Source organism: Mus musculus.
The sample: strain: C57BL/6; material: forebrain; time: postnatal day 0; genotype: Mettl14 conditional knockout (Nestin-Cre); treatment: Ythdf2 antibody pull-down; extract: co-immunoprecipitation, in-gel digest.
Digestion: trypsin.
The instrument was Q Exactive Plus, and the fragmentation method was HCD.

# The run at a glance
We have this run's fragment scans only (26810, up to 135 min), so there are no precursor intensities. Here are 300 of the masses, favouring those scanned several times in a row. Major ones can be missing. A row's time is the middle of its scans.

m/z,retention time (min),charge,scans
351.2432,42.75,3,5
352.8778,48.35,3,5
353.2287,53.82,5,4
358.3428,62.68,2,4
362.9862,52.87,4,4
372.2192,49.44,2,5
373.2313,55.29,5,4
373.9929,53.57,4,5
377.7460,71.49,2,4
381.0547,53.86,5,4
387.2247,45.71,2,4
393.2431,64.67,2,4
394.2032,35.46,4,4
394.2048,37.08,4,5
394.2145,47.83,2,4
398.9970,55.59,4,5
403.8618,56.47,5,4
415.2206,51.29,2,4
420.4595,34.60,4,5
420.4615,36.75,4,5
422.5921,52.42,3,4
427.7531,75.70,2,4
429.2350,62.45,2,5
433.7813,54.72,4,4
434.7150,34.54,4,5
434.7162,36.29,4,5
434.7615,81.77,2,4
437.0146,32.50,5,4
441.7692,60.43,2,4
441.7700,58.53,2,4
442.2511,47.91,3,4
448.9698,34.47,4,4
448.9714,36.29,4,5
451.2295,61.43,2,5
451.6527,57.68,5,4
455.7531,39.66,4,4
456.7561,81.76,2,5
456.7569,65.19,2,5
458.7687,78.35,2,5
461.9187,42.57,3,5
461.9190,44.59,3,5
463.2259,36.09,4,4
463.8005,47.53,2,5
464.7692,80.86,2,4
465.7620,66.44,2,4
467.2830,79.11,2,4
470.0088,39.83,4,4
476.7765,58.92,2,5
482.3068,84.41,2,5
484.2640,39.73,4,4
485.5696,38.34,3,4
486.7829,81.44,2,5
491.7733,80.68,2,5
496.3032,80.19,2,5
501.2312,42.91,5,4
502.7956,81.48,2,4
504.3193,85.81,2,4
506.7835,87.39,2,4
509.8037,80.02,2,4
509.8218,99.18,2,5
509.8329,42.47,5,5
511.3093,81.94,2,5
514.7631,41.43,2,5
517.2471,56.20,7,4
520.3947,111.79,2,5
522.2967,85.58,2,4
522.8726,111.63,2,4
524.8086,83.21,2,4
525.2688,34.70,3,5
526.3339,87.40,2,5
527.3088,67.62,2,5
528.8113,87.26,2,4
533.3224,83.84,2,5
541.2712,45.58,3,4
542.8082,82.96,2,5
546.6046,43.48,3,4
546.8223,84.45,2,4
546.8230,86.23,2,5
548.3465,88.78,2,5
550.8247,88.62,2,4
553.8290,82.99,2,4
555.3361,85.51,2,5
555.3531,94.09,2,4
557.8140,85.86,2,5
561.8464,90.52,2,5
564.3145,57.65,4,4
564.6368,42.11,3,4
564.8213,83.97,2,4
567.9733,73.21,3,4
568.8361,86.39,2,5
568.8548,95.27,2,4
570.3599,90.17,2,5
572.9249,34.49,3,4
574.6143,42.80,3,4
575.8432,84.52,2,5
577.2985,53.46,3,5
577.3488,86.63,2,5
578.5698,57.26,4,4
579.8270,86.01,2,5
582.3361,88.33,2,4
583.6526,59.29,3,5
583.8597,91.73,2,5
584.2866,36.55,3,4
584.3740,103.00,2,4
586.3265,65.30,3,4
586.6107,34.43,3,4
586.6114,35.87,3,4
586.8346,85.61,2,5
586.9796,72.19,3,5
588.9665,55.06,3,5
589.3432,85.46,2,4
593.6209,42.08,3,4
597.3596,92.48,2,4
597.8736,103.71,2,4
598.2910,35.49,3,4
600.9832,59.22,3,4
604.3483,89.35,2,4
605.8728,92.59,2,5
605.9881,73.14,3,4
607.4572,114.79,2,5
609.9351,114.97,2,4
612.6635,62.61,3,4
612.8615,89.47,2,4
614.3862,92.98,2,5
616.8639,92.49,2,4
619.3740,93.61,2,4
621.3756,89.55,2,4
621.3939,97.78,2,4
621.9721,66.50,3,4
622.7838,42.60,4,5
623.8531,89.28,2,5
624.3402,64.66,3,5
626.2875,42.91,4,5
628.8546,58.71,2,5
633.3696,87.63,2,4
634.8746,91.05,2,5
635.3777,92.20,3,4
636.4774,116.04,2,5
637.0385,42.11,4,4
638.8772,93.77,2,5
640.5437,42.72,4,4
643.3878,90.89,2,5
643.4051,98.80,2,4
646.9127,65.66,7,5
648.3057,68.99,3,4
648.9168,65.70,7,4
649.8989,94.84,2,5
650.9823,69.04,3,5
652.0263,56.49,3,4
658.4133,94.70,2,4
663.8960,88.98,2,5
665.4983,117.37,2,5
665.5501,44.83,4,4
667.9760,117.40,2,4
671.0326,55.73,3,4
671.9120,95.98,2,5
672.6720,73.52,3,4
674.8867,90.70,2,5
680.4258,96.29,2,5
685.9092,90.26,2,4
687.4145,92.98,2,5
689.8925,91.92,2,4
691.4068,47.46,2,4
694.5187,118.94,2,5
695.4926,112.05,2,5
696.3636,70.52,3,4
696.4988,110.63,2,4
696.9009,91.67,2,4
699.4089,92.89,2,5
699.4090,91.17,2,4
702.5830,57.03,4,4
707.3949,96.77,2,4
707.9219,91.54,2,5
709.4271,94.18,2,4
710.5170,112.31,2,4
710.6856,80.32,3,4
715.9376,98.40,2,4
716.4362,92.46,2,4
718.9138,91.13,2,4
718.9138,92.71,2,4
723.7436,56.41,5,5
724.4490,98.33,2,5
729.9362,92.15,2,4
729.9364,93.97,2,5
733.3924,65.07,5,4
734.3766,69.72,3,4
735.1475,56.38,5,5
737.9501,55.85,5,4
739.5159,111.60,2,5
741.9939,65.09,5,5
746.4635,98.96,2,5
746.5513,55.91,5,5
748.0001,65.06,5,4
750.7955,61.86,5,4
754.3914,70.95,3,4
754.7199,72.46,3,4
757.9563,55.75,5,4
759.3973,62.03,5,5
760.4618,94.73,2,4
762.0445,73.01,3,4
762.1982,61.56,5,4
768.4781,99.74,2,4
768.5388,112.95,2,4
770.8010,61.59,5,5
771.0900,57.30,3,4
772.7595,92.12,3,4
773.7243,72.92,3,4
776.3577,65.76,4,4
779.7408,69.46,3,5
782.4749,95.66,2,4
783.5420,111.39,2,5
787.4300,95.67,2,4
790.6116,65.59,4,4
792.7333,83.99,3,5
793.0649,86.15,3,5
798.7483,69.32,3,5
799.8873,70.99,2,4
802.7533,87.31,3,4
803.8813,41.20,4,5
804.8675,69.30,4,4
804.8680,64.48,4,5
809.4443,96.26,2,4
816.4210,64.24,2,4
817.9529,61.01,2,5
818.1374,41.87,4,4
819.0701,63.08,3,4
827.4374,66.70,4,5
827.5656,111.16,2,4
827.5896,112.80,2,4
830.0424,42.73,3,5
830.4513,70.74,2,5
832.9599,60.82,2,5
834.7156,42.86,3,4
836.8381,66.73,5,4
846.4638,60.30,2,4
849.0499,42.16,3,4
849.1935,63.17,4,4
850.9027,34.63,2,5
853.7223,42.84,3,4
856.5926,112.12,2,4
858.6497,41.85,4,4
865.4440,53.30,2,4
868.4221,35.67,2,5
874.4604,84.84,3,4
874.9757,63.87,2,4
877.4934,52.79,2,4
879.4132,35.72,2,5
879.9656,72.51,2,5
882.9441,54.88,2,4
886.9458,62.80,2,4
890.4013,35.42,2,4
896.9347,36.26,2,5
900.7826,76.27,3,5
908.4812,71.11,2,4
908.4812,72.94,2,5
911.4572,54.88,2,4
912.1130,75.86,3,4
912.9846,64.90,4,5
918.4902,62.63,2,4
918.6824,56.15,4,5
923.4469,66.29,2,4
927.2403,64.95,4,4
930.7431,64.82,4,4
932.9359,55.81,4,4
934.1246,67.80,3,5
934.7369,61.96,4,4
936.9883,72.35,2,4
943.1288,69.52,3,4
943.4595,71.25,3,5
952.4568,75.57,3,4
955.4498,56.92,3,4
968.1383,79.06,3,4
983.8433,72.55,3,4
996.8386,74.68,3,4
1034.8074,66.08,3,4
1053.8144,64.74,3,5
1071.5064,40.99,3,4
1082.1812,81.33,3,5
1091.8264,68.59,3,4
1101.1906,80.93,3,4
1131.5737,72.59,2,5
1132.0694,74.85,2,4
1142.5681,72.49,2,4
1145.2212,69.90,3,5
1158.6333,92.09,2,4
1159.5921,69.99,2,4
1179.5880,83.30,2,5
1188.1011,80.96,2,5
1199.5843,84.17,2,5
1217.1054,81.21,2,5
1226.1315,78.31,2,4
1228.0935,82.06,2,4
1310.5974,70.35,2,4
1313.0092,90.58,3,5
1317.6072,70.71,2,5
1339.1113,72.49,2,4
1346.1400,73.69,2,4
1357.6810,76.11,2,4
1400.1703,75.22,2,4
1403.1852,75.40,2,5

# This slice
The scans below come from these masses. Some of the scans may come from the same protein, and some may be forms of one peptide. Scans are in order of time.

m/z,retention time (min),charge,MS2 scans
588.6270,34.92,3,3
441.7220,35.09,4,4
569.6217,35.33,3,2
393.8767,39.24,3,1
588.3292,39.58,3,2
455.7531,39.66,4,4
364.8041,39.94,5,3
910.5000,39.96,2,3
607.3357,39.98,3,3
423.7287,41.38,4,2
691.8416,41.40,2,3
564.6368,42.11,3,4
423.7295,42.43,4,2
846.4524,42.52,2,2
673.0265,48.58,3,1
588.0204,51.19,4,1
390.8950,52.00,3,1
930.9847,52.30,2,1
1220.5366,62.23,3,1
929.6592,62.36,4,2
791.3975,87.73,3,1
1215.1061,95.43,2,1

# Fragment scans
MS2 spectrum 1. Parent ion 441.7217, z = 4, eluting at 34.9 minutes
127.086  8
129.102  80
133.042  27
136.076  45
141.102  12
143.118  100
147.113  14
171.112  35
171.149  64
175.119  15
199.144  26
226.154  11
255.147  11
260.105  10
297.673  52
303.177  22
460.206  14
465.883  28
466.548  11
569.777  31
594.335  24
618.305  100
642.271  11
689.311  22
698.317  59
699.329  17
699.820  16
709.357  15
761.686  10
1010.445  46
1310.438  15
Interpreted peaks:
  175.119 y1
  303.177 y2
  594.335 y4
  297.673 y4^2+
  709.357 y5
  1010.445 y7
  569.777 y8^2+
  618.305 y9^2+
  698.317 y10^2+
  465.883 y10^3+
  171.112 b2
  689.311 y10-H2O^2+
  143.118 a2
  171.149 int(VV-CO)
  199.144 int(VV)
  226.154 int(PK)
  260.105 int(VC[Carbamidomethyl])
  642.271 int(PKDE[Carbamidomethyl]D)
  133.042 immonium C(cam)
  136.076 immonium Y
Sequence: AVVVC[Carbamidomethyl]PKDE[Carbamidomethyl]DYKQR [40%]; alternatively AVVVC[Carbamidomethyl]PKD[Carbamidomethyl]EDYKQR [30%]; alternatively another sequence or form [30%]

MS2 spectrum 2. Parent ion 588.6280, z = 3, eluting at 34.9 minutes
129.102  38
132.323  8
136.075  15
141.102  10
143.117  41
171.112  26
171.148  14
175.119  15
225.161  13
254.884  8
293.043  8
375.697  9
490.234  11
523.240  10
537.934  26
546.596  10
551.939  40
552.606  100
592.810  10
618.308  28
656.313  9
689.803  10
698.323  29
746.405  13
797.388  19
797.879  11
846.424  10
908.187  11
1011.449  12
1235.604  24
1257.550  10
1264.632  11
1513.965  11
Interpreted peaks:
  175.119 y1
  1235.604 y9
  618.308 y9^2+
  698.323 y10^2+
  797.388 y12^2+
  171.112 b2
  689.803 y10-NH3^2+
  143.117 a2
  136.075 immonium Y
Sequence: AVVVC[Carbamidomethyl]PKDE[Carbamidomethyl]DYKQR [10%]; alternatively AVVVC[Carbamidomethyl]PKDED[Carbamidomethyl]YKQR [10%]; alternatively AVVVC[Carbamidomethyl]PKD[Carbamidomethyl]EDYKQR [10%]; alternatively another sequence or form [70%]

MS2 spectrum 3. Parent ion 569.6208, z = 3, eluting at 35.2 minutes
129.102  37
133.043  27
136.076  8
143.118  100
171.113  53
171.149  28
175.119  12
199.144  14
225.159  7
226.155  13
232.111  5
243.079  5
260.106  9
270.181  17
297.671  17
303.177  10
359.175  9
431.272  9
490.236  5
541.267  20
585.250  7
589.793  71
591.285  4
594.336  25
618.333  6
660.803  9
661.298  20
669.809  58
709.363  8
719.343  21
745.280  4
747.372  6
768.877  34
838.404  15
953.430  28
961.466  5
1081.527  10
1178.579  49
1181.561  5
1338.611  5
Interpreted peaks:
  175.119 y1
  303.177 y2
  431.272 y3
  594.336 y4
  297.671 y4^2+
  709.363 y5
  838.404 y6
  953.430 y7
  1081.527 y8
  541.267 y8^2+
  1178.579 y9
  589.793 y9^2+
  1338.611 y10
  669.809 y10^2+
  719.343 y11^2+
  768.877 y12^2+
  171.113 b2
  270.181 b3
  660.803 y10-H2O^2+
  661.298 y10-NH3^2+
  143.118 a2
  171.149 int(VV-CO)
  199.144 int(VV)
  226.155 int(PK)
  232.111 int(VC[Carbamidomethyl]-CO)
  260.106 int(VC[Carbamidomethyl])
  359.175 int(VVC[Carbamidomethyl])
  585.250 int(PKDED)
  133.043 immonium C(cam)
  136.076 immonium Y
Sequence: AVVVC[Carbamidomethyl]PKDEDYKQR [99%]

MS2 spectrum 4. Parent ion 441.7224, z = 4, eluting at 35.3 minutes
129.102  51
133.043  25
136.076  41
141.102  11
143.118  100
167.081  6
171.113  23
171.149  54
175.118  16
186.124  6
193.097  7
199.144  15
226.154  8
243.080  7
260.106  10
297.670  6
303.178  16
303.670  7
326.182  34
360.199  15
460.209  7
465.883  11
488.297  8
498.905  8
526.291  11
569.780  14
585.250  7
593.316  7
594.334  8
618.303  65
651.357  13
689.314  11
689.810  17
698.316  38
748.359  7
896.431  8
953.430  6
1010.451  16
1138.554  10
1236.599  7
Compared with scan 3, this peptide measures about 57.02 Da heavier. Shared peaks include scan 3's b2, y1 and y2. Moved by the same mass, divided by the ion's charge: scan 3's y3 to 488.297, y4 to 651.357, y4^2+ to 326.182, y7 to 1010.451, y8 to 1138.554.
Interpreted peaks:
  175.118 y1
  303.178 y2
  488.297 y3
  651.357 y4
  326.182 y4^2+
  1010.451 y7
  1138.554 y8
  569.780 y8^2+
  618.303 y9^2+
  698.316 y10^2+
  465.883 y10^3+
  498.905 y11^3+
  171.113 b2
  689.314 y10-H2O^2+
  689.810 y10-NH3^2+
  143.118 a2
  171.149 int(VV-CO)
  199.144 int(VV)
  226.154 int(PK)
  260.106 int(VC[Carbamidomethyl])
  585.250 int(PKDED)
  133.043 immonium C(cam)
  136.076 immonium Y
Sequence: AVVVC[Carbamidomethyl]PKDEDYK[Carbamidomethyl]QR [70%]; alternatively another sequence or form [30%]

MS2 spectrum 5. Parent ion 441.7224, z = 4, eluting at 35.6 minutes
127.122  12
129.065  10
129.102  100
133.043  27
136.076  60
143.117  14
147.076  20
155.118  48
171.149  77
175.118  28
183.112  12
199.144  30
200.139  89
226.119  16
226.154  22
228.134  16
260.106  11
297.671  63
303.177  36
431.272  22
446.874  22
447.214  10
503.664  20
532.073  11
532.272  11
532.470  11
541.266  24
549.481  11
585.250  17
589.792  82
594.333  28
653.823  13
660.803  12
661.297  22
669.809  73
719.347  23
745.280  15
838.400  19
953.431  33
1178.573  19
Relative to scan 3, this peptide measures about 57.02 Da heavier. Recurring here: that scan's y4^2+, y6, y7, y8^2+, y9, y9^2+, y10^2+ and y11^2+. Moved by the same mass: scan 3's b2 to 228.134.
Interpreted peaks:
  175.118 y1
  303.177 y2
  431.272 y3
  594.333 y4
  297.671 y4^2+
  838.400 y6
  953.431 y7
  541.266 y8^2+
  1178.573 y9
  589.792 y9^2+
  669.809 y10^2+
  446.874 y10^3+
  719.347 y11^2+
  129.065 b1
  228.134 b2
  660.803 y10-H2O^2+
  661.297 y10-NH3^2+
  200.139 a2
  171.149 int(VV-CO)
  199.144 int(VV)
  226.154 int(PK)
  260.106 int(VC[Carbamidomethyl])
  585.250 int(PKDED)
  133.043 immonium C(cam)
  136.076 immonium Y
Sequence: [Carbamidomethyl]-AVVVC[Carbamidomethyl]PKDEDYKQR [80%]; alternatively another sequence or form [20%]

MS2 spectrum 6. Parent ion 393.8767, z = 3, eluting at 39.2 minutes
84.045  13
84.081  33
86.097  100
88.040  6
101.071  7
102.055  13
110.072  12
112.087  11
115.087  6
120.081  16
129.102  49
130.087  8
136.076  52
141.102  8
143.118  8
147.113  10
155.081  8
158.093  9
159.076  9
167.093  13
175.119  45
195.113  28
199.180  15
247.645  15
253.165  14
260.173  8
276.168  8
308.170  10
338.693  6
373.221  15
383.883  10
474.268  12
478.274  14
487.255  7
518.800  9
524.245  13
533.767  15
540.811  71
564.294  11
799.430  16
Interpreted peaks:
  147.113 y1
  308.170 b2
  524.245 b4
  129.102 y1-H2O
  130.087 y1-NH3
  167.093 a1
  84.081 immonium K-NH3
  86.097 immonium L/I
  88.040 immonium D
  110.072 immonium H
  120.081 immonium F
  136.076 immonium Y
Sequence: [Carbamidomethyl]-HLTDAYFKK [20%]; alternatively H[Carbamidomethyl]LTDAYFKK [10%]; alternatively another sequence or form [70%]

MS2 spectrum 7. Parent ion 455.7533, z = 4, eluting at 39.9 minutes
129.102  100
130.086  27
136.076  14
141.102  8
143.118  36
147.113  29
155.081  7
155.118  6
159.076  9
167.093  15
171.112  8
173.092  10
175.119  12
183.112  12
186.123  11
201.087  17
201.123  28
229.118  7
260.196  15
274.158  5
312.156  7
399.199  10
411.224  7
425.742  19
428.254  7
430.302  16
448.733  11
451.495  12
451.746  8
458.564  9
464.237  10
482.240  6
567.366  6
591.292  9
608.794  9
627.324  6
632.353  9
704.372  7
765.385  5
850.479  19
Interpreted peaks:
  147.113 y1
  260.196 y2
  430.302 y4
  567.366 y5
  850.479 y7
  425.742 y7^2+
  632.353 y11^2+
  428.254 b4
  627.324 b11^2+
  464.237 b12^3+
  129.102 y1-H2O
  130.086 y1-NH3
  183.112 b2-NH3
  312.156 b3-NH3
  411.224 b4-NH3
  451.495 precursor-NH3^4+
  591.292 int(PE[Carbamidomethyl]HAV)
  704.372 int(PE[Carbamidomethyl]HAVL)
  451.746 precursor-NH3^4+ isotope
Sequence: KAEVEGKDLPE[Carbamidomethyl]HAVLK [35%]; alternatively another sequence or form [65%]

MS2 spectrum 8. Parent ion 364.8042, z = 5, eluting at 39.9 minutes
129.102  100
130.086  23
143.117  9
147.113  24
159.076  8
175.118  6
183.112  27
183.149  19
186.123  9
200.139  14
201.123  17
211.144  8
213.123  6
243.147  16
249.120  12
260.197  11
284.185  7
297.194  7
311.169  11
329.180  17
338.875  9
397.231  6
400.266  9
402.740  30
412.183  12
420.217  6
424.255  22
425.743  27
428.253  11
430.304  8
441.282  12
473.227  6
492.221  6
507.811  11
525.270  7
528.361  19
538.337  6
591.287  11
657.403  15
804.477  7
Interpreted peaks:
  147.113 y1
  260.197 y2
  430.304 y4
  284.185 y5^2+
  425.743 y7^2+
  200.139 b2
  329.180 b3
  428.253 b4
  129.102 y1-H2O
  130.086 y1-NH3
  183.112 b2-NH3
  311.169 b3-H2O
  420.217 b8-H2O^2+
  492.221 int(PE[Carbamidomethyl]HA)
  591.287 int(PE[Carbamidomethyl]HAV)
Sequence: KAEVEGKDLPE[Carbamidomethyl]HAVLK [35%]; alternatively KAEVE[Carbamidomethyl]GKDLPEHAVLK [10%]; alternatively KAEVEGKD[Carbamidomethyl]LPEHAVLK [10%]; alternatively KAEVEGKDLPEH[Carbamidomethyl]AVLK [5%]; alternatively another sequence or form [40%]

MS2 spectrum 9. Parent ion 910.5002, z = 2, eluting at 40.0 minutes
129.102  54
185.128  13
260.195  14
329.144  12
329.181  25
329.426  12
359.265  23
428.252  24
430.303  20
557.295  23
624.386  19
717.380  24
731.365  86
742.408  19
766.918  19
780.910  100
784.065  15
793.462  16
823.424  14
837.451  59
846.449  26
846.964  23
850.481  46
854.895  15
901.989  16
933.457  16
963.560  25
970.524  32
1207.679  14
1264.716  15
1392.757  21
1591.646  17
Interpreted peaks:
  260.195 y2
  359.265 y3
  430.303 y4
  624.386 y5
  850.481 y7
  963.560 y8
  1392.757 y12
  846.449 y15^2+
  329.181 b3
  428.252 b4
  557.295 b5
  742.408 b7
  970.524 b9
  731.365 b13^2+
  780.910 b14^2+
  837.451 b15^2+
  129.102 y1-H2O
  901.989 precursor-NH3^2+
Sequence: KAEVEGKDLPEH[Carbamidomethyl]AVLK [70%]; alternatively another sequence or form [30%]

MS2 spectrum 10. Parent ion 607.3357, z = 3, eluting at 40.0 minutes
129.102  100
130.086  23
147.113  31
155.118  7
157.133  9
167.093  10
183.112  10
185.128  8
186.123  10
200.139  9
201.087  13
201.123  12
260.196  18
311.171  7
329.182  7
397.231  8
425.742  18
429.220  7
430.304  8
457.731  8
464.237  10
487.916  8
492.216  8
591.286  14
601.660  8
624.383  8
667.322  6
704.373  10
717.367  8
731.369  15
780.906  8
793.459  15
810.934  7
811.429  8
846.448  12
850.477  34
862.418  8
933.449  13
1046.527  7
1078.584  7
Interpreted peaks:
  147.113 y1
  260.196 y2
  430.304 y4
  624.383 y5
  850.477 y7
  425.742 y7^2+
  1078.584 y9
  810.934 y14^2+
  846.448 y15^2+
  200.139 b2
  329.182 b3
  429.220 b8^2+
  731.369 b13^2+
  780.906 b14^2+
  129.102 y1-H2O
  130.086 y1-NH3
  183.112 b2-NH3
  311.171 b3-H2O
  601.660 precursor-NH3^3+
  186.123 int(GK)
  201.087 int(AE)
  492.216 int(PEH[Carbamidomethyl]A)
  591.286 int(PEH[Carbamidomethyl]AV)
  704.373 int(PEH[Carbamidomethyl]AVL)
  811.429 y14^2+ isotope
Sequence: KAEVEGKDLPEH[Carbamidomethyl]AVLK [70%]; alternatively another sequence or form [30%]

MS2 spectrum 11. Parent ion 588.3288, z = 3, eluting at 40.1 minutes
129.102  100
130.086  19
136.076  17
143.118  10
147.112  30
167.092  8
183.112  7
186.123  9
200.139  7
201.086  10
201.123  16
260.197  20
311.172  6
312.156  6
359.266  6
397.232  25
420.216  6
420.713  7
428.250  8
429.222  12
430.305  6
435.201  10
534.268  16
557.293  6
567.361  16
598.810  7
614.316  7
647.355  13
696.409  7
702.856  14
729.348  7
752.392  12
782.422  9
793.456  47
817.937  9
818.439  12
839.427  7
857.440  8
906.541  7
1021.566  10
Interpreted peaks:
  147.112 y1
  260.197 y2
  359.266 y3
  430.305 y4
  567.361 y5
  696.409 y6
  793.456 y7
  397.232 y7^2+
  906.541 y8
  1021.566 y9
  782.422 y14^2+
  817.937 y15^2+
  200.139 b2
  428.250 b4
  557.293 b5
  614.316 b6
  857.440 b8
  429.222 b8^2+
  598.810 b11^2+
  702.856 b13^2+
  752.392 b14^2+
  129.102 y1-H2O
  130.086 y1-NH3
  183.112 b2-NH3
  311.172 b3-H2O
  312.156 b3-NH3
  839.427 b8-H2O
  420.216 b8-H2O^2+
  420.713 b8-NH3^2+
  186.123 int(GK)
  201.086 int(AE)
  435.201 int(PEHA)
  534.268 int(PEHAV)
  647.355 int(PEHAVL)
  818.439 y15^2+ isotope
Sequence: KAEVEGKDLPEHAVLK [99%]

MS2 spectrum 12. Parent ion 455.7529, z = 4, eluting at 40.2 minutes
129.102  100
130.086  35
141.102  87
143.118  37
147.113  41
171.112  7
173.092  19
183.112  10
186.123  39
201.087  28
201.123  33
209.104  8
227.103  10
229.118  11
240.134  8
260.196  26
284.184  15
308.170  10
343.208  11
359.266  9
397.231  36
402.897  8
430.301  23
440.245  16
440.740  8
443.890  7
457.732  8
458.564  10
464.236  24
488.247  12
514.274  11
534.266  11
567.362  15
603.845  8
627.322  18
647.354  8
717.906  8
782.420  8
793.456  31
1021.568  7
Against scan 11, this peptide measures about 57.02 Da heavier. Shared peaks include scan 11's y2, y3, y4, y5, y7, y7^2+, y9 and y14^2+. Moved by the same mass, divided by the ion's charge: that scan's b8^2+ to 457.732, b11^2+ to 627.322.
Interpreted peaks:
  147.113 y1
  260.196 y2
  359.266 y3
  430.301 y4
  567.362 y5
  284.184 y5^2+
  793.456 y7
  397.231 y7^2+
  1021.568 y9
  603.845 y11^2+
  402.897 y11^3+
  717.906 y13^2+
  782.420 y14^2+
  186.123 b1
  457.732 b8^2+
  514.274 b9^2+
  627.322 b11^2+
  464.236 b12^3+
  129.102 y1-H2O
  130.086 y1-NH3
  240.134 b2-NH3
  143.118 int(AV-CO)
  171.112 int(AV)
  173.092 int(AE-CO)
  201.087 int(AE)
  201.123 int(EV-CO)
  209.104 int(HA)
  227.103 int(PE)
  229.118 int(EV)
  308.170 int(HAV)
  534.266 int(PEHAV)
  647.354 int(PEHAVL)
Sequence: [Carbamidomethyl]-KAEVEGKDLPEHAVLK [75%]; alternatively K[Carbamidomethyl]AEVEGKDLPEHAVLK [10%]; alternatively another sequence or form [15%]

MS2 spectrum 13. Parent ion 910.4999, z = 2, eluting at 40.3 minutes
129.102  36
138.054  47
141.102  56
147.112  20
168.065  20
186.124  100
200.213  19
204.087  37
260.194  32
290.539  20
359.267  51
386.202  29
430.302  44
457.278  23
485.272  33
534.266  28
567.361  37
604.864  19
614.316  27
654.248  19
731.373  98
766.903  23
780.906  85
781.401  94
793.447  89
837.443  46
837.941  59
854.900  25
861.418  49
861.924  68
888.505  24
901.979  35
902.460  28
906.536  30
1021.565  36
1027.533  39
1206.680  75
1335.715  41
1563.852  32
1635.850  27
Against scan 11, the neutral mass is about 57.02 Da heavier. Shared peaks include scan 11's y1, y2, y3, y4, y5, y7, y8 and y9. Shifted by that mass, divided by the ion's charge: that scan's b4 to 485.272, b5 to 614.316, b13^2+ to 731.373, b14^2+ to 780.906.
Interpreted peaks:
  147.112 y1
  260.194 y2
  359.267 y3
  430.302 y4
  567.361 y5
  793.447 y7
  906.536 y8
  1021.565 y9
  1206.680 y11
  1335.715 y12
  1563.852 y14
  186.124 b1
  386.202 b3
  485.272 b4
  614.316 b5
  1027.533 b9
  731.373 b13^2+
  780.906 b14^2+
  837.443 b15^2+
  129.102 y1-H2O
  457.278 a4
  901.979 precursor-NH3^2+
  534.266 int(PEHAV)
  781.401 b14^2+ isotope
  837.941 b15^2+ isotope
Sequence: [Carbamidomethyl]-KAEVEGKDLPEHAVLK [75%]; alternatively K[Carbamidomethyl]AEVEGKDLPEHAVLK [10%]; alternatively another sequence or form [15%]

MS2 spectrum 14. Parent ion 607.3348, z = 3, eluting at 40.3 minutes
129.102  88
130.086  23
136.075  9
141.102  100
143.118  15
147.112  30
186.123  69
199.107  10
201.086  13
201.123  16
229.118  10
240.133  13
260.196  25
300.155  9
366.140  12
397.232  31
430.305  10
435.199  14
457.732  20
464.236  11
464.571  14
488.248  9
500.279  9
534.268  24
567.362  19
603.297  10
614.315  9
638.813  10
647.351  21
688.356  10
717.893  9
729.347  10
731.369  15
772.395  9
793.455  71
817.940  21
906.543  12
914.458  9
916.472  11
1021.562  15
Against scan 11, this peptide measures about 57.02 Da heavier. Recurring here: scan 11's y2, y4, y5, y7, y7^2+, y8, y9 and y15^2+. Moved by the same mass, divided by the ion's charge: that scan's b5 to 614.315, b8 to 914.458, b8^2+ to 457.732, b13^2+ to 731.369.
Interpreted peaks:
  147.112 y1
  260.196 y2
  430.305 y4
  567.362 y5
  793.455 y7
  397.232 y7^2+
  906.543 y8
  1021.562 y9
  817.940 y15^2+
  186.123 b1
  614.315 b5
  914.458 b8
  457.732 b8^2+
  731.369 b13^2+
  129.102 y1-H2O
  130.086 y1-NH3
  240.133 b2-NH3
  772.395 b14-NH3^2+
  201.086 int(AE)
  201.123 int(EV-CO)
  229.118 int(EV)
  300.155 int(AEV)
  435.199 int(PEHA)
  534.268 int(PEHAV)
  647.351 int(PEHAVL)
Sequence: [Carbamidomethyl]-KAEVEGKDLPEHAVLK [75%]; alternatively K[Carbamidomethyl]AEVEGKDLPEHAVLK [10%]

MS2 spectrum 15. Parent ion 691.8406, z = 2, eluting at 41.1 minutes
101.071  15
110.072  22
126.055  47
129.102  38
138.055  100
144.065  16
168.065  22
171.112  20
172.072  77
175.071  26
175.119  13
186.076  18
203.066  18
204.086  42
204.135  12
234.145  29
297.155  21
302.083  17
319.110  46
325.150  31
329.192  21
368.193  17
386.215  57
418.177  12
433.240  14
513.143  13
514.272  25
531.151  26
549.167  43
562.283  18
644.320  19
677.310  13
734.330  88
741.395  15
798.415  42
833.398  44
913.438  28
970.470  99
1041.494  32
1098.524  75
Interpreted peaks:
  175.119 y1
  329.192 y3
  913.438 y9
  1041.494 y10
  1098.524 y11
  172.072 b3
  101.071 immonium Q
Sequence: GGGLGQGVQGD[Carbamidomethyl]AGPR [30%]; alternatively another sequence or form [70%]

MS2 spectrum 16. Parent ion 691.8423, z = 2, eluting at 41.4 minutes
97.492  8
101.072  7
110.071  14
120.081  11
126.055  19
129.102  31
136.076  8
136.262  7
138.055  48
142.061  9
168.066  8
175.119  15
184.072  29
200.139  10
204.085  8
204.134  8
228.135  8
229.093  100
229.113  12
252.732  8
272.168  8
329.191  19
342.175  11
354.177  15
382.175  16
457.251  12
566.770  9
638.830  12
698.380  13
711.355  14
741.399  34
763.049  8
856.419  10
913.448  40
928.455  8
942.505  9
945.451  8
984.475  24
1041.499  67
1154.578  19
Interpreted peaks: none
Sequence: not identified

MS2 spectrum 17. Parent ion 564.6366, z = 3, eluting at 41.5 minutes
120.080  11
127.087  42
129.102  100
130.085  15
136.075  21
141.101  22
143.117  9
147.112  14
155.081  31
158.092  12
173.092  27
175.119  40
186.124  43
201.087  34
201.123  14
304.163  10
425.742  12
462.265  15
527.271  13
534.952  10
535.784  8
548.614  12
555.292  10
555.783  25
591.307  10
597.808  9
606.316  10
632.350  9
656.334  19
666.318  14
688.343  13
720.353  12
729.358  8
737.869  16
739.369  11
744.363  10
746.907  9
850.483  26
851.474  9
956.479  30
Interpreted peaks:
  147.112 y1
  850.483 y7
  425.742 y7^2+
  632.350 y11^2+
  201.087 b2
  129.102 y1-H2O
  130.085 y1-NH3
  173.092 a2
Sequence: AEVEGKDLPEH[Carbamidomethyl]AVLK [20%]; alternatively AEVEGKDLPE[Carbamidomethyl]HAVLK [15%]; alternatively another sequence or form [65%]

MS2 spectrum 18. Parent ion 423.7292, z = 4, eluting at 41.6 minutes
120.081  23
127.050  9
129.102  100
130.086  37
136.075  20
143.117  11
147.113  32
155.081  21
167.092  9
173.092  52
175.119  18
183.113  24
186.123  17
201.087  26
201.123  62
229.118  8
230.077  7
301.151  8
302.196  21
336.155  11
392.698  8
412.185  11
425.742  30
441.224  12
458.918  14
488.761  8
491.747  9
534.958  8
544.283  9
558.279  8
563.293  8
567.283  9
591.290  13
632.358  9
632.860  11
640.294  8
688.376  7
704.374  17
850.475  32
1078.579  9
Interpreted peaks:
  147.113 y1
  850.475 y7
  425.742 y7^2+
  1078.579 y9
  632.358 y11^2+
  201.087 b2
  129.102 y1-H2O
  130.086 y1-NH3
  173.092 a2
  301.151 int(GKD)
  591.290 int(PEH[Carbamidomethyl]AV)
  704.374 int(PEH[Carbamidomethyl]AVL)
  632.860 y11^2+ isotope
Sequence: AEVEGKDLPEH[Carbamidomethyl]AVLK [20%]; alternatively AEVEGKDLPE[Carbamidomethyl]HAVLK [15%]; alternatively another sequence or form [65%]

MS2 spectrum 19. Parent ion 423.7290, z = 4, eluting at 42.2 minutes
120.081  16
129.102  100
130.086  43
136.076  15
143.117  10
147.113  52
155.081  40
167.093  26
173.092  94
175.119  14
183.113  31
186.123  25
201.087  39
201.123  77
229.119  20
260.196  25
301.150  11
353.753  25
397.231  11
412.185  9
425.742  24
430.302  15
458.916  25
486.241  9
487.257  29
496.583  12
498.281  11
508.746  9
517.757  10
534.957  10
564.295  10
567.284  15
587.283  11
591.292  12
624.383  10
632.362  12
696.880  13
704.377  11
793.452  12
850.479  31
Relative to scan 11, this peptide measures about 71.08 Da lighter. The peaks in common include scan 11's y1, y2 and y4.
Interpreted peaks:
  147.113 y1
  260.196 y2
  430.302 y4
  624.383 y5
  850.479 y7
  425.742 y7^2+
  632.362 y11^2+
  696.880 y12^2+
  201.087 b2
  129.102 y1-H2O
  130.086 y1-NH3
  173.092 a2
  301.150 int(GKD)
  591.292 int(PEH[Carbamidomethyl]AV)
  704.377 int(PEH[Carbamidomethyl]AVL)
Sequence: AEVEGKDLPEH[Carbamidomethyl]AVLK [70%]; alternatively another sequence or form [30%]

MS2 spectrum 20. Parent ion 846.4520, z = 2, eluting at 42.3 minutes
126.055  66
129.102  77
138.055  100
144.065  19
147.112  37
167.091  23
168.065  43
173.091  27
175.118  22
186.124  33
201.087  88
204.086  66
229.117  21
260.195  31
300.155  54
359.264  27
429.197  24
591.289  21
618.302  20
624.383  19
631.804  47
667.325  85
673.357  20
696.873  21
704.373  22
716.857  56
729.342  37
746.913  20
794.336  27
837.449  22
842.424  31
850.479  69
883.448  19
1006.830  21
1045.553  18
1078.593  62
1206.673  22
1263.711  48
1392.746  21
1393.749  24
Against scan 11, this peptide measures about 71.08 Da lighter. Recurring here: scan 11's y1, y2 and y3. Shifted by that mass, divided by the ion's charge: that scan's b13^2+ to 667.325 (b12^2+ here), b14^2+ to 716.857 (b13^2+ here).
Interpreted peaks:
  147.112 y1
  260.195 y2
  359.264 y3
  624.383 y5
  850.479 y7
  1078.593 y9
  1206.673 y10
  1263.711 y11
  1392.746 y12
  696.873 y12^2+
  201.087 b2
  300.155 b3
  429.197 b4
  729.342 b7
  842.424 b8
  631.804 b11^2+
  667.325 b12^2+
  716.857 b13^2+
  129.102 y1-H2O
  173.091 a2
  837.449 precursor-H2O^2+
  186.124 int(GK)
  229.117 int(EV)
  591.289 int(PEH[Carbamidomethyl]AV)
  704.373 int(PEH[Carbamidomethyl]AVL)
  1393.749 y12 isotope
Sequence: AEVEGKDLPEH[Carbamidomethyl]AVLK [75%]; alternatively another sequence or form [25%]

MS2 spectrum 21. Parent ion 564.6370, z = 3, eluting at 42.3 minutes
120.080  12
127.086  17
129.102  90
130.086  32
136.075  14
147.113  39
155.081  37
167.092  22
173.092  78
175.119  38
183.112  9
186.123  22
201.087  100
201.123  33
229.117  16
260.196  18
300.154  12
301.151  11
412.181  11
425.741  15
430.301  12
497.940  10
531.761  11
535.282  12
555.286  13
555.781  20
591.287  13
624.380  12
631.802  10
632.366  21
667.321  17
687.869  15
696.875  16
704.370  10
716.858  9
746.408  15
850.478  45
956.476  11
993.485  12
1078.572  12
Against scan 11, this peptide measures about 71.08 Da lighter. Shared peaks include that scan's y1, y2 and y4. Shifted by that mass, divided by the ion's charge: scan 11's b13^2+ to 667.321 (b12^2+ here), b14^2+ to 716.858 (b13^2+ here).
Interpreted peaks:
  147.113 y1
  260.196 y2
  430.301 y4
  624.380 y5
  850.478 y7
  425.741 y7^2+
  696.875 y12^2+
  746.408 y13^2+
  497.940 y13^3+
  201.087 b2
  300.154 b3
  631.802 b11^2+
  667.321 b12^2+
  716.858 b13^2+
  129.102 y1-H2O
  130.086 y1-NH3
  687.869 y12-H2O^2+
  173.092 a2
  186.123 int(GK)
  201.123 int(EV-CO)
  229.117 int(EV)
  301.151 int(GKD)
  591.287 int(PEH[Carbamidomethyl]AV)
  704.370 int(PEH[Carbamidomethyl]AVL)
Sequence: AEVEGKDLPEH[Carbamidomethyl]AVLK [85%]; alternatively another sequence or form [15%]

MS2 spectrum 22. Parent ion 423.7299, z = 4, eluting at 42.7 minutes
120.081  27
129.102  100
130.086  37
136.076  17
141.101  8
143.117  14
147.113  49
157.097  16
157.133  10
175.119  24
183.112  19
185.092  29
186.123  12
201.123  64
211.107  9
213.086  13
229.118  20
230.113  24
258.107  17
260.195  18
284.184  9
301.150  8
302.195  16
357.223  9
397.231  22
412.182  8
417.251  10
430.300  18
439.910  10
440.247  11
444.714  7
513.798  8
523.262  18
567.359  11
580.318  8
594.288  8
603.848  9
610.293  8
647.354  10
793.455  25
The same neutral mass as scan 21, in a different charge state and at about the same time. A modification may sit on another residue here, which would move the fragments between the two sites. Recurring here: that scan's y1, y2 and y4.
Interpreted peaks:
  147.113 y1
  260.195 y2
  430.300 y4
  567.359 y5
  284.184 y5^2+
  793.455 y7
  397.231 y7^2+
  603.848 y11^2+
  258.107 b2
  129.102 y1-H2O
  130.086 y1-NH3
  230.113 a2
  301.150 int(GKD)
  647.354 int(PEHAVL)
Sequence: [Carbamidomethyl]-AEVEGKDLPEHAVLK [60%]; alternatively AE[Carbamidomethyl]VEGKDLPEHAVLK [10%]; alternatively another sequence or form [30%]

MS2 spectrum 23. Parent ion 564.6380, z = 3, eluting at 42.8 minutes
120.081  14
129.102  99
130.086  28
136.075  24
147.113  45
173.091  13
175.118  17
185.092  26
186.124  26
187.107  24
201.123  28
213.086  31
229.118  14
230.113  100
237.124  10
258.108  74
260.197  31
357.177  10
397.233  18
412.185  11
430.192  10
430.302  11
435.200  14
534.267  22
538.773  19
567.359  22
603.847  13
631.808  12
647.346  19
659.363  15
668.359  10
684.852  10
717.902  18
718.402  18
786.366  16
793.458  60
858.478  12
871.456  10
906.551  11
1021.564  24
Same precursor as scan 21 and at about the same time. A modification may sit on another residue here, which would move the fragments between the two sites. The peaks in common include that scan's b11^2+, y1, y2 and y4.
Interpreted peaks:
  147.113 y1
  260.197 y2
  430.302 y4
  567.359 y5
  793.458 y7
  397.233 y7^2+
  906.551 y8
  1021.564 y9
  603.847 y11^2+
  717.902 y13^2+
  258.108 b2
  357.177 b3
  786.366 b7
  631.808 b11^2+
  129.102 y1-H2O
  130.086 y1-NH3
  659.363 y12-H2O^2+
  230.113 a2
  186.124 int(GK)
  201.123 int(EV-CO)
  229.118 int(EV)
  430.192 int(EGKD)
  435.200 int(PEHA)
  534.267 int(PEHAV)
  718.402 y13^2+ isotope
Sequence: [Carbamidomethyl]-AEVEGKDLPEHAVLK [55%]; alternatively AE[Carbamidomethyl]VEGKDLPEHAVLK [15%]; alternatively another sequence or form [30%]

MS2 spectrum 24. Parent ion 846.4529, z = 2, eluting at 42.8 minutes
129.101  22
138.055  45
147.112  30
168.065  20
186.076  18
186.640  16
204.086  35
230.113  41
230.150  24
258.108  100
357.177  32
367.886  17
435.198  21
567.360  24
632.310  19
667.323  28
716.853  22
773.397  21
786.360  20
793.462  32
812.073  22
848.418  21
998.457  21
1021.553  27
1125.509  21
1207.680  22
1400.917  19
Interpreted peaks:
  147.112 y1
  567.360 y5
  793.462 y7
  1021.553 y9
  258.108 b2
  357.177 b3
  786.360 b7
  667.323 b12^2+
  716.853 b13^2+
  773.397 b14^2+
  129.101 y1-H2O
  230.113 a2
  435.198 int(PEHA)
Sequence: [Carbamidomethyl]-AEVEGKDLPEHAVLK [40%]; alternatively AE[Carbamidomethyl]VEGKDLPEHAVLK [30%]; alternatively another sequence or form [30%]

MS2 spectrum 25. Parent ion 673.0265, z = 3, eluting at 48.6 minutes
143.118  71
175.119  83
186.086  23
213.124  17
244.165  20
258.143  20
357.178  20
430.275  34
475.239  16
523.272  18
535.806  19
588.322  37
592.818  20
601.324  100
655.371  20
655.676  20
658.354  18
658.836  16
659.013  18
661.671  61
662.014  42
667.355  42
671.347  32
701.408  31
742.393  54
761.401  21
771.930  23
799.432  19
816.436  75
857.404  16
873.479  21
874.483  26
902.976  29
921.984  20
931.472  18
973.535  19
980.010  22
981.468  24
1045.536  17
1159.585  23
Interpreted peaks:
  175.119 y1
  601.324 y11^2+
  658.836 y12^2+
  771.930 y14^2+
  475.239 b3
  588.322 b4
  701.408 b5
  816.436 b6
  1045.536 b8
  523.272 b8^2+
  1159.585 b9
  921.984 b16^2+
  655.371 y6-NH3
  742.393 y7-NH3
  592.818 y11-NH3^2+
  667.355 precursor-NH3^3+
  258.143 int(VSA)
  357.178 int(LDQ)
Sequence: [Carbamidomethyl]-RNFILDQTNVSAAAQRR [35%]; alternatively another sequence or form [65%]

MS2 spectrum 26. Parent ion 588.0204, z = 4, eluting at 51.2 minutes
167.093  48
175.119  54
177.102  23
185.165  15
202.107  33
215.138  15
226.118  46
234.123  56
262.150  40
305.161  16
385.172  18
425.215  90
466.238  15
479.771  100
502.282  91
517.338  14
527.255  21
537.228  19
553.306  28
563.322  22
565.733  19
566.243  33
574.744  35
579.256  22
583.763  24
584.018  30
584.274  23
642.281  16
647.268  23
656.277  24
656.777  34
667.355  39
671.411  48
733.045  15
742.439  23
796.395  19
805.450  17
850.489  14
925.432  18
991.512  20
Interpreted peaks:
  175.119 y1
  262.150 y2
  425.215 y3
  553.306 y4
  667.355 y5
  796.395 y6
  925.432 y7
  574.744 b9^2+
  656.277 b10^2+
  642.281 b15^3+
  565.733 b9-H2O^2+
  647.268 b10-H2O^2+
  583.763 precursor-NH3^4+
  584.018 precursor-NH3^4+ isotope
  584.274 precursor-NH3^4+ 2nd isotope
  656.777 b10^2+ isotope
Sequence: [Carbamidomethyl]-EDHGRGYFEYIEENKYSR [30%]; alternatively EDH[Carbamidomethyl]GRGYFEYIEENKYSR [15%]; alternatively EDHGRGYFE[Carbamidomethyl]YIEENKYSR [10%]; alternatively E[Carbamidomethyl]DHGRGYFEYIEENKYSR [10%]; alternatively another sequence or form [35%]

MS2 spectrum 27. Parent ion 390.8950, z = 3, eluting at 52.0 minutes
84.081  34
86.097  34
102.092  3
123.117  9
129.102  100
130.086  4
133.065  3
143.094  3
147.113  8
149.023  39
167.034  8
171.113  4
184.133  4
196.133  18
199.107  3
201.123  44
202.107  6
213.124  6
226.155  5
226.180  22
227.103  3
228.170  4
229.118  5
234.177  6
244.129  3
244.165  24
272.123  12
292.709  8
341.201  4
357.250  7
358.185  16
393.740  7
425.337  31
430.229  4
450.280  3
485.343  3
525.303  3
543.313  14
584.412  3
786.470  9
Interpreted peaks:
  147.113 y1
  244.165 y2
  357.250 y3
  485.343 y4
  584.412 y5
  292.709 y5^2+
  786.470 y7
  393.740 y7^2+
  450.280 y8^2+
  272.123 b2
  130.086 y1-NH3
  226.155 y2-H2O
  129.102 a1
  244.129 a2
  201.123 int(IS)
  228.170 int(VK)
  229.118 int(DI)
  430.229 int(SDVK)
  84.081 immonium K-NH3
  86.097 immonium L/I
Sequence: [Carbamidomethyl]-VDISDVKIPK [55%]; alternatively VD[Carbamidomethyl]ISDVKIPK [15%]; alternatively another sequence or form [30%]

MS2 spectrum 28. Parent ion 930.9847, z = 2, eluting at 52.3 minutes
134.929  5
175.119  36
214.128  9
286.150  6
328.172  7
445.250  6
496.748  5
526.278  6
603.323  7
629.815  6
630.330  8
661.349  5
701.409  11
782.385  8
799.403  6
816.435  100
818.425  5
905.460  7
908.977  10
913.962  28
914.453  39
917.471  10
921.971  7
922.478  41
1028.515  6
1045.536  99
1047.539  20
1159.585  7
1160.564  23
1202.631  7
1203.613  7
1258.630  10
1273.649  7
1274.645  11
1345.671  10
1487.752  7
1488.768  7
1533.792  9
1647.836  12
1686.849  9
Interpreted peaks:
  175.119 y1
  445.250 y4
  603.323 y6
  917.471 y9
  1160.564 y11
  1273.649 y12
  1533.792 y14
  1647.836 y15
  214.128 b1
  328.172 b2
  701.409 b5
  816.435 b6
  1045.536 b8
  1159.585 b9
  1258.630 b10
  1345.671 b11
  1487.752 b13
  1686.849 b15
  286.150 y2-NH3
  799.403 b6-NH3
  1028.515 b8-NH3
  921.971 precursor-H2O^2+
  922.478 precursor-NH3^2+
  1274.645 y12 isotope
Sequence: [Carbamidomethyl]-RNFILDQTNVSAAAQR [90%]

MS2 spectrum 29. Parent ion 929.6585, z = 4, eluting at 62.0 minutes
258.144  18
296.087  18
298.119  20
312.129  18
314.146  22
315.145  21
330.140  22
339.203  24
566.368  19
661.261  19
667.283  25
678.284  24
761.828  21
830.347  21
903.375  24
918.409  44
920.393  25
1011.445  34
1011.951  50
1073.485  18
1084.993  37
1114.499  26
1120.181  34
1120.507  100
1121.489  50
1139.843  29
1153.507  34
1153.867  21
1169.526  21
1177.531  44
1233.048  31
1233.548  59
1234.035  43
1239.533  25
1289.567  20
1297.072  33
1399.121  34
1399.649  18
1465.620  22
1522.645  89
Interpreted peaks:
  667.283 y5
  830.347 y6
  1239.533 y9
  1522.645 y11
  761.828 y11^2+
  918.409 y14^2+
  1011.445 y15^2+
  1084.993 y16^2+
  1177.531 y18^2+
  330.140 b3
  678.284 b6
  920.393 b8
  1233.048 y19-NH3^2+
  1297.072 y20-NH3^2+
  312.129 b3-H2O
  661.261 b6-NH3
  314.146 int(QQG)
  315.145 int(QW)
  1011.951 y15^2+ isotope
  1233.548 y19-NH3^2+ isotope
Sequence: NQSQGYNQWQQGQFWGQKPWSQH[Carbamidomethyl]YHQGYY [35%]; alternatively another sequence or form [65%]

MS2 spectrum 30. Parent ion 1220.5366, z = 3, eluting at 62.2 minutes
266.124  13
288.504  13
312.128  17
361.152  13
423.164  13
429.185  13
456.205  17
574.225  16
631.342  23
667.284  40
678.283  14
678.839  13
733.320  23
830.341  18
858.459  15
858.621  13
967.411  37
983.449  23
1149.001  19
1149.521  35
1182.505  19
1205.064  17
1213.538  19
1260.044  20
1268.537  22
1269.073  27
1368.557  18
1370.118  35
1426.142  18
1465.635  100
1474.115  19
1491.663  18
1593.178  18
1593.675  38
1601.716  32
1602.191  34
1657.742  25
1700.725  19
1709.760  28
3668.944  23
Interpreted peaks:
  667.284 y5
  830.341 y6
  967.411 y7
  1182.505 y9
  1368.557 y10
  1465.635 y11
  733.320 y11^2+
  983.449 y15^2+
  1149.521 y18^2+
  1213.538 y19^2+
  1491.663 y23^2+
  1601.716 y25^2+
  678.283 b6
  1269.073 y20-NH3^2+
  1426.142 y22-NH3^2+
  1593.178 y25-NH3^2+
  1700.725 y27-NH3^2+
  312.128 b3-H2O
  266.124 int(QH)
  1593.675 y25-NH3^2+ isotope
Sequence: NQSQGYNQWQQGQFWGQ[Deamidated]KPWSQHYHQGYY [50%]; alternatively NQSQGYN[Deamidated]QWQQGQFWGQKPWSQHYHQGYY [15%]; alternatively NQSQGYNQWQQGQ[Deamidated]FWGQKPWSQHYHQGYY [10%]; alternatively another sequence or form [25%]

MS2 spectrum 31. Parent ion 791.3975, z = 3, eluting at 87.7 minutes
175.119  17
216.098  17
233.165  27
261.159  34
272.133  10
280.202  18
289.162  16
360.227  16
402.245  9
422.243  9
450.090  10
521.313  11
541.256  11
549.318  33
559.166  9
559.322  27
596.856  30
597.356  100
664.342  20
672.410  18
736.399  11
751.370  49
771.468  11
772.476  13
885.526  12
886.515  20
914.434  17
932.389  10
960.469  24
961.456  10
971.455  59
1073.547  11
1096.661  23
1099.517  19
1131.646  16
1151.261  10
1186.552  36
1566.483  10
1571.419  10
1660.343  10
Interpreted peaks:
  175.119 y1
  289.162 y2
  402.245 y3
  549.318 y4
  664.342 y5
  751.370 y6
  914.434 y7
  971.455 y8
  1099.517 y9
  1186.552 y10
  261.159 b2
  360.227 b3
  960.469 b9
  1073.547 b10
  272.133 y2-NH3
  541.256 y9-H2O^2+
  233.165 a2
  216.098 int(SQ)
Sequence: FLVLDEADGLLSQGYSDFINR [99%]

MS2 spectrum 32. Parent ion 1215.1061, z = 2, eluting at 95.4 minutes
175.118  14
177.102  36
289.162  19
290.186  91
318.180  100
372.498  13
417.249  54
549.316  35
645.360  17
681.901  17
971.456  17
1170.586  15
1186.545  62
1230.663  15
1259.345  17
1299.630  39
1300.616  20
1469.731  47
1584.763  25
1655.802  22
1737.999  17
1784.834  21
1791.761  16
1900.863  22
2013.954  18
Against scan 31, the neutral mass is about 57.03 Da heavier. The peaks in common include that scan's y1, y2, y4, y8 and y10. Moved by the same mass: that scan's b2 to 318.180, b3 to 417.249.
Interpreted peaks:
  175.118 y1
  289.162 y2
  549.316 y4
  971.456 y8
  1186.545 y10
  1299.630 y11
  1469.731 y13
  1584.763 y14
  1655.802 y15
  1784.834 y16
  318.180 b2
  417.249 b3
  645.360 b5
  177.102 a1
  290.186 a2
Sequence: [Carbamidomethyl]-FLVLDEADGLLSQGYSDFINR [70%]; alternatively another sequence or form [30%]

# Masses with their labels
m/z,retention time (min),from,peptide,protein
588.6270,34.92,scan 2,AVVVC[Carbamidomethyl]PKDE[Carbamidomethyl]DYKQR (only a guess),"Hnrnpu, if the peptide is right"
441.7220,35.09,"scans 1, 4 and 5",[Carbamidomethyl]-AVVVC[Carbamidomethyl]PKDEDYKQR (uncertain),"Hnrnpu, if the peptide is right"
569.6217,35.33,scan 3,AVVVC[Carbamidomethyl]PKDEDYKQR,Hnrnpu
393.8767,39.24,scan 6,[Carbamidomethyl]-HLTDAYFKK (only a guess),"Rpl6, if the peptide is right"
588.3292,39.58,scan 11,KAEVEGKDLPEHAVLK,Hnrnpu
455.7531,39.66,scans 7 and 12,[Carbamidomethyl]-KAEVEGKDLPEHAVLK (site uncertain),Hnrnpu
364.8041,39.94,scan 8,KAEVEGKDLPE[Carbamidomethyl]HAVLK (only a guess),"Hnrnpu, if the peptide is right"
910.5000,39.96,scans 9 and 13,[Carbamidomethyl]-KAEVEGKDLPEHAVLK (site uncertain),Hnrnpu
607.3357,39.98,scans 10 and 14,[Carbamidomethyl]-KAEVEGKDLPEHAVLK (site uncertain),Hnrnpu
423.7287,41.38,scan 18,AEVEGKDLPEH[Carbamidomethyl]AVLK (only a guess),"Hnrnpu, if the peptide is right"
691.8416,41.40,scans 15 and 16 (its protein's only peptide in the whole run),GGGLGQGVQGD[Carbamidomethyl]AGPR (only a guess),"Yap1, if the peptide is right (rests on one peptide)"
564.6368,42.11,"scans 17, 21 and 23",AEVEGKDLPEH[Carbamidomethyl]AVLK,Hnrnpu
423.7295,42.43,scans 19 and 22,AEVEGKDLPEH[Carbamidomethyl]AVLK (uncertain),"Hnrnpu, if the peptide is right"
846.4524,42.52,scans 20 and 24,AEVEGKDLPEH[Carbamidomethyl]AVLK (uncertain),"Hnrnpu, if the peptide is right"
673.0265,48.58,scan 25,[Carbamidomethyl]-RNFILDQTNVSAAAQRR (only a guess),"Hnrnpu, if the peptide is right"
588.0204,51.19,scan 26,[Carbamidomethyl]-EDHGRGYFEYIEENKYSR (only a guess),"Hnrnpu, if the peptide is right"
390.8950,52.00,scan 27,[Carbamidomethyl]-VDISDVKIPK (uncertain),"Rpl6, if the peptide is right"
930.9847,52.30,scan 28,[Carbamidomethyl]-RNFILDQTNVSAAAQR,Hnrnpu
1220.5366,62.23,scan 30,NQSQGYNQWQQGQFWGQ[Deamidated]KPWSQHYHQGYY (only a guess),"Hnrnpu, if the peptide is right"
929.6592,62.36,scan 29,NQSQGYNQWQQGQFWGQKPWSQH[Carbamidomethyl]YHQGYY (only a guess),"Hnrnpu, if the peptide is right"
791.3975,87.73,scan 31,FLVLDEADGLLSQGYSDFINR,Ddx1
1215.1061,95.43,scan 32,[Carbamidomethyl]-FLVLDEADGLLSQGYSDFINR (uncertain),"Ddx1, if the peptide is right"

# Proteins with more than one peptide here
- Scans 3, 11, 12, 13, 14, 21 and 28: 4 peptides of Heterogeneous nuclear ribonucleoprotein U (Hnrnpu, Q8VEK3). These scans cover residues 551-566, 579-592 and 596-611 of its 800 residues. Scans 1, 2, 4, 5, 7, 8, 9, 10, 17, 18, 19, 20, 22, 23, 24, 25, 26, 29 and 30 may belong here too.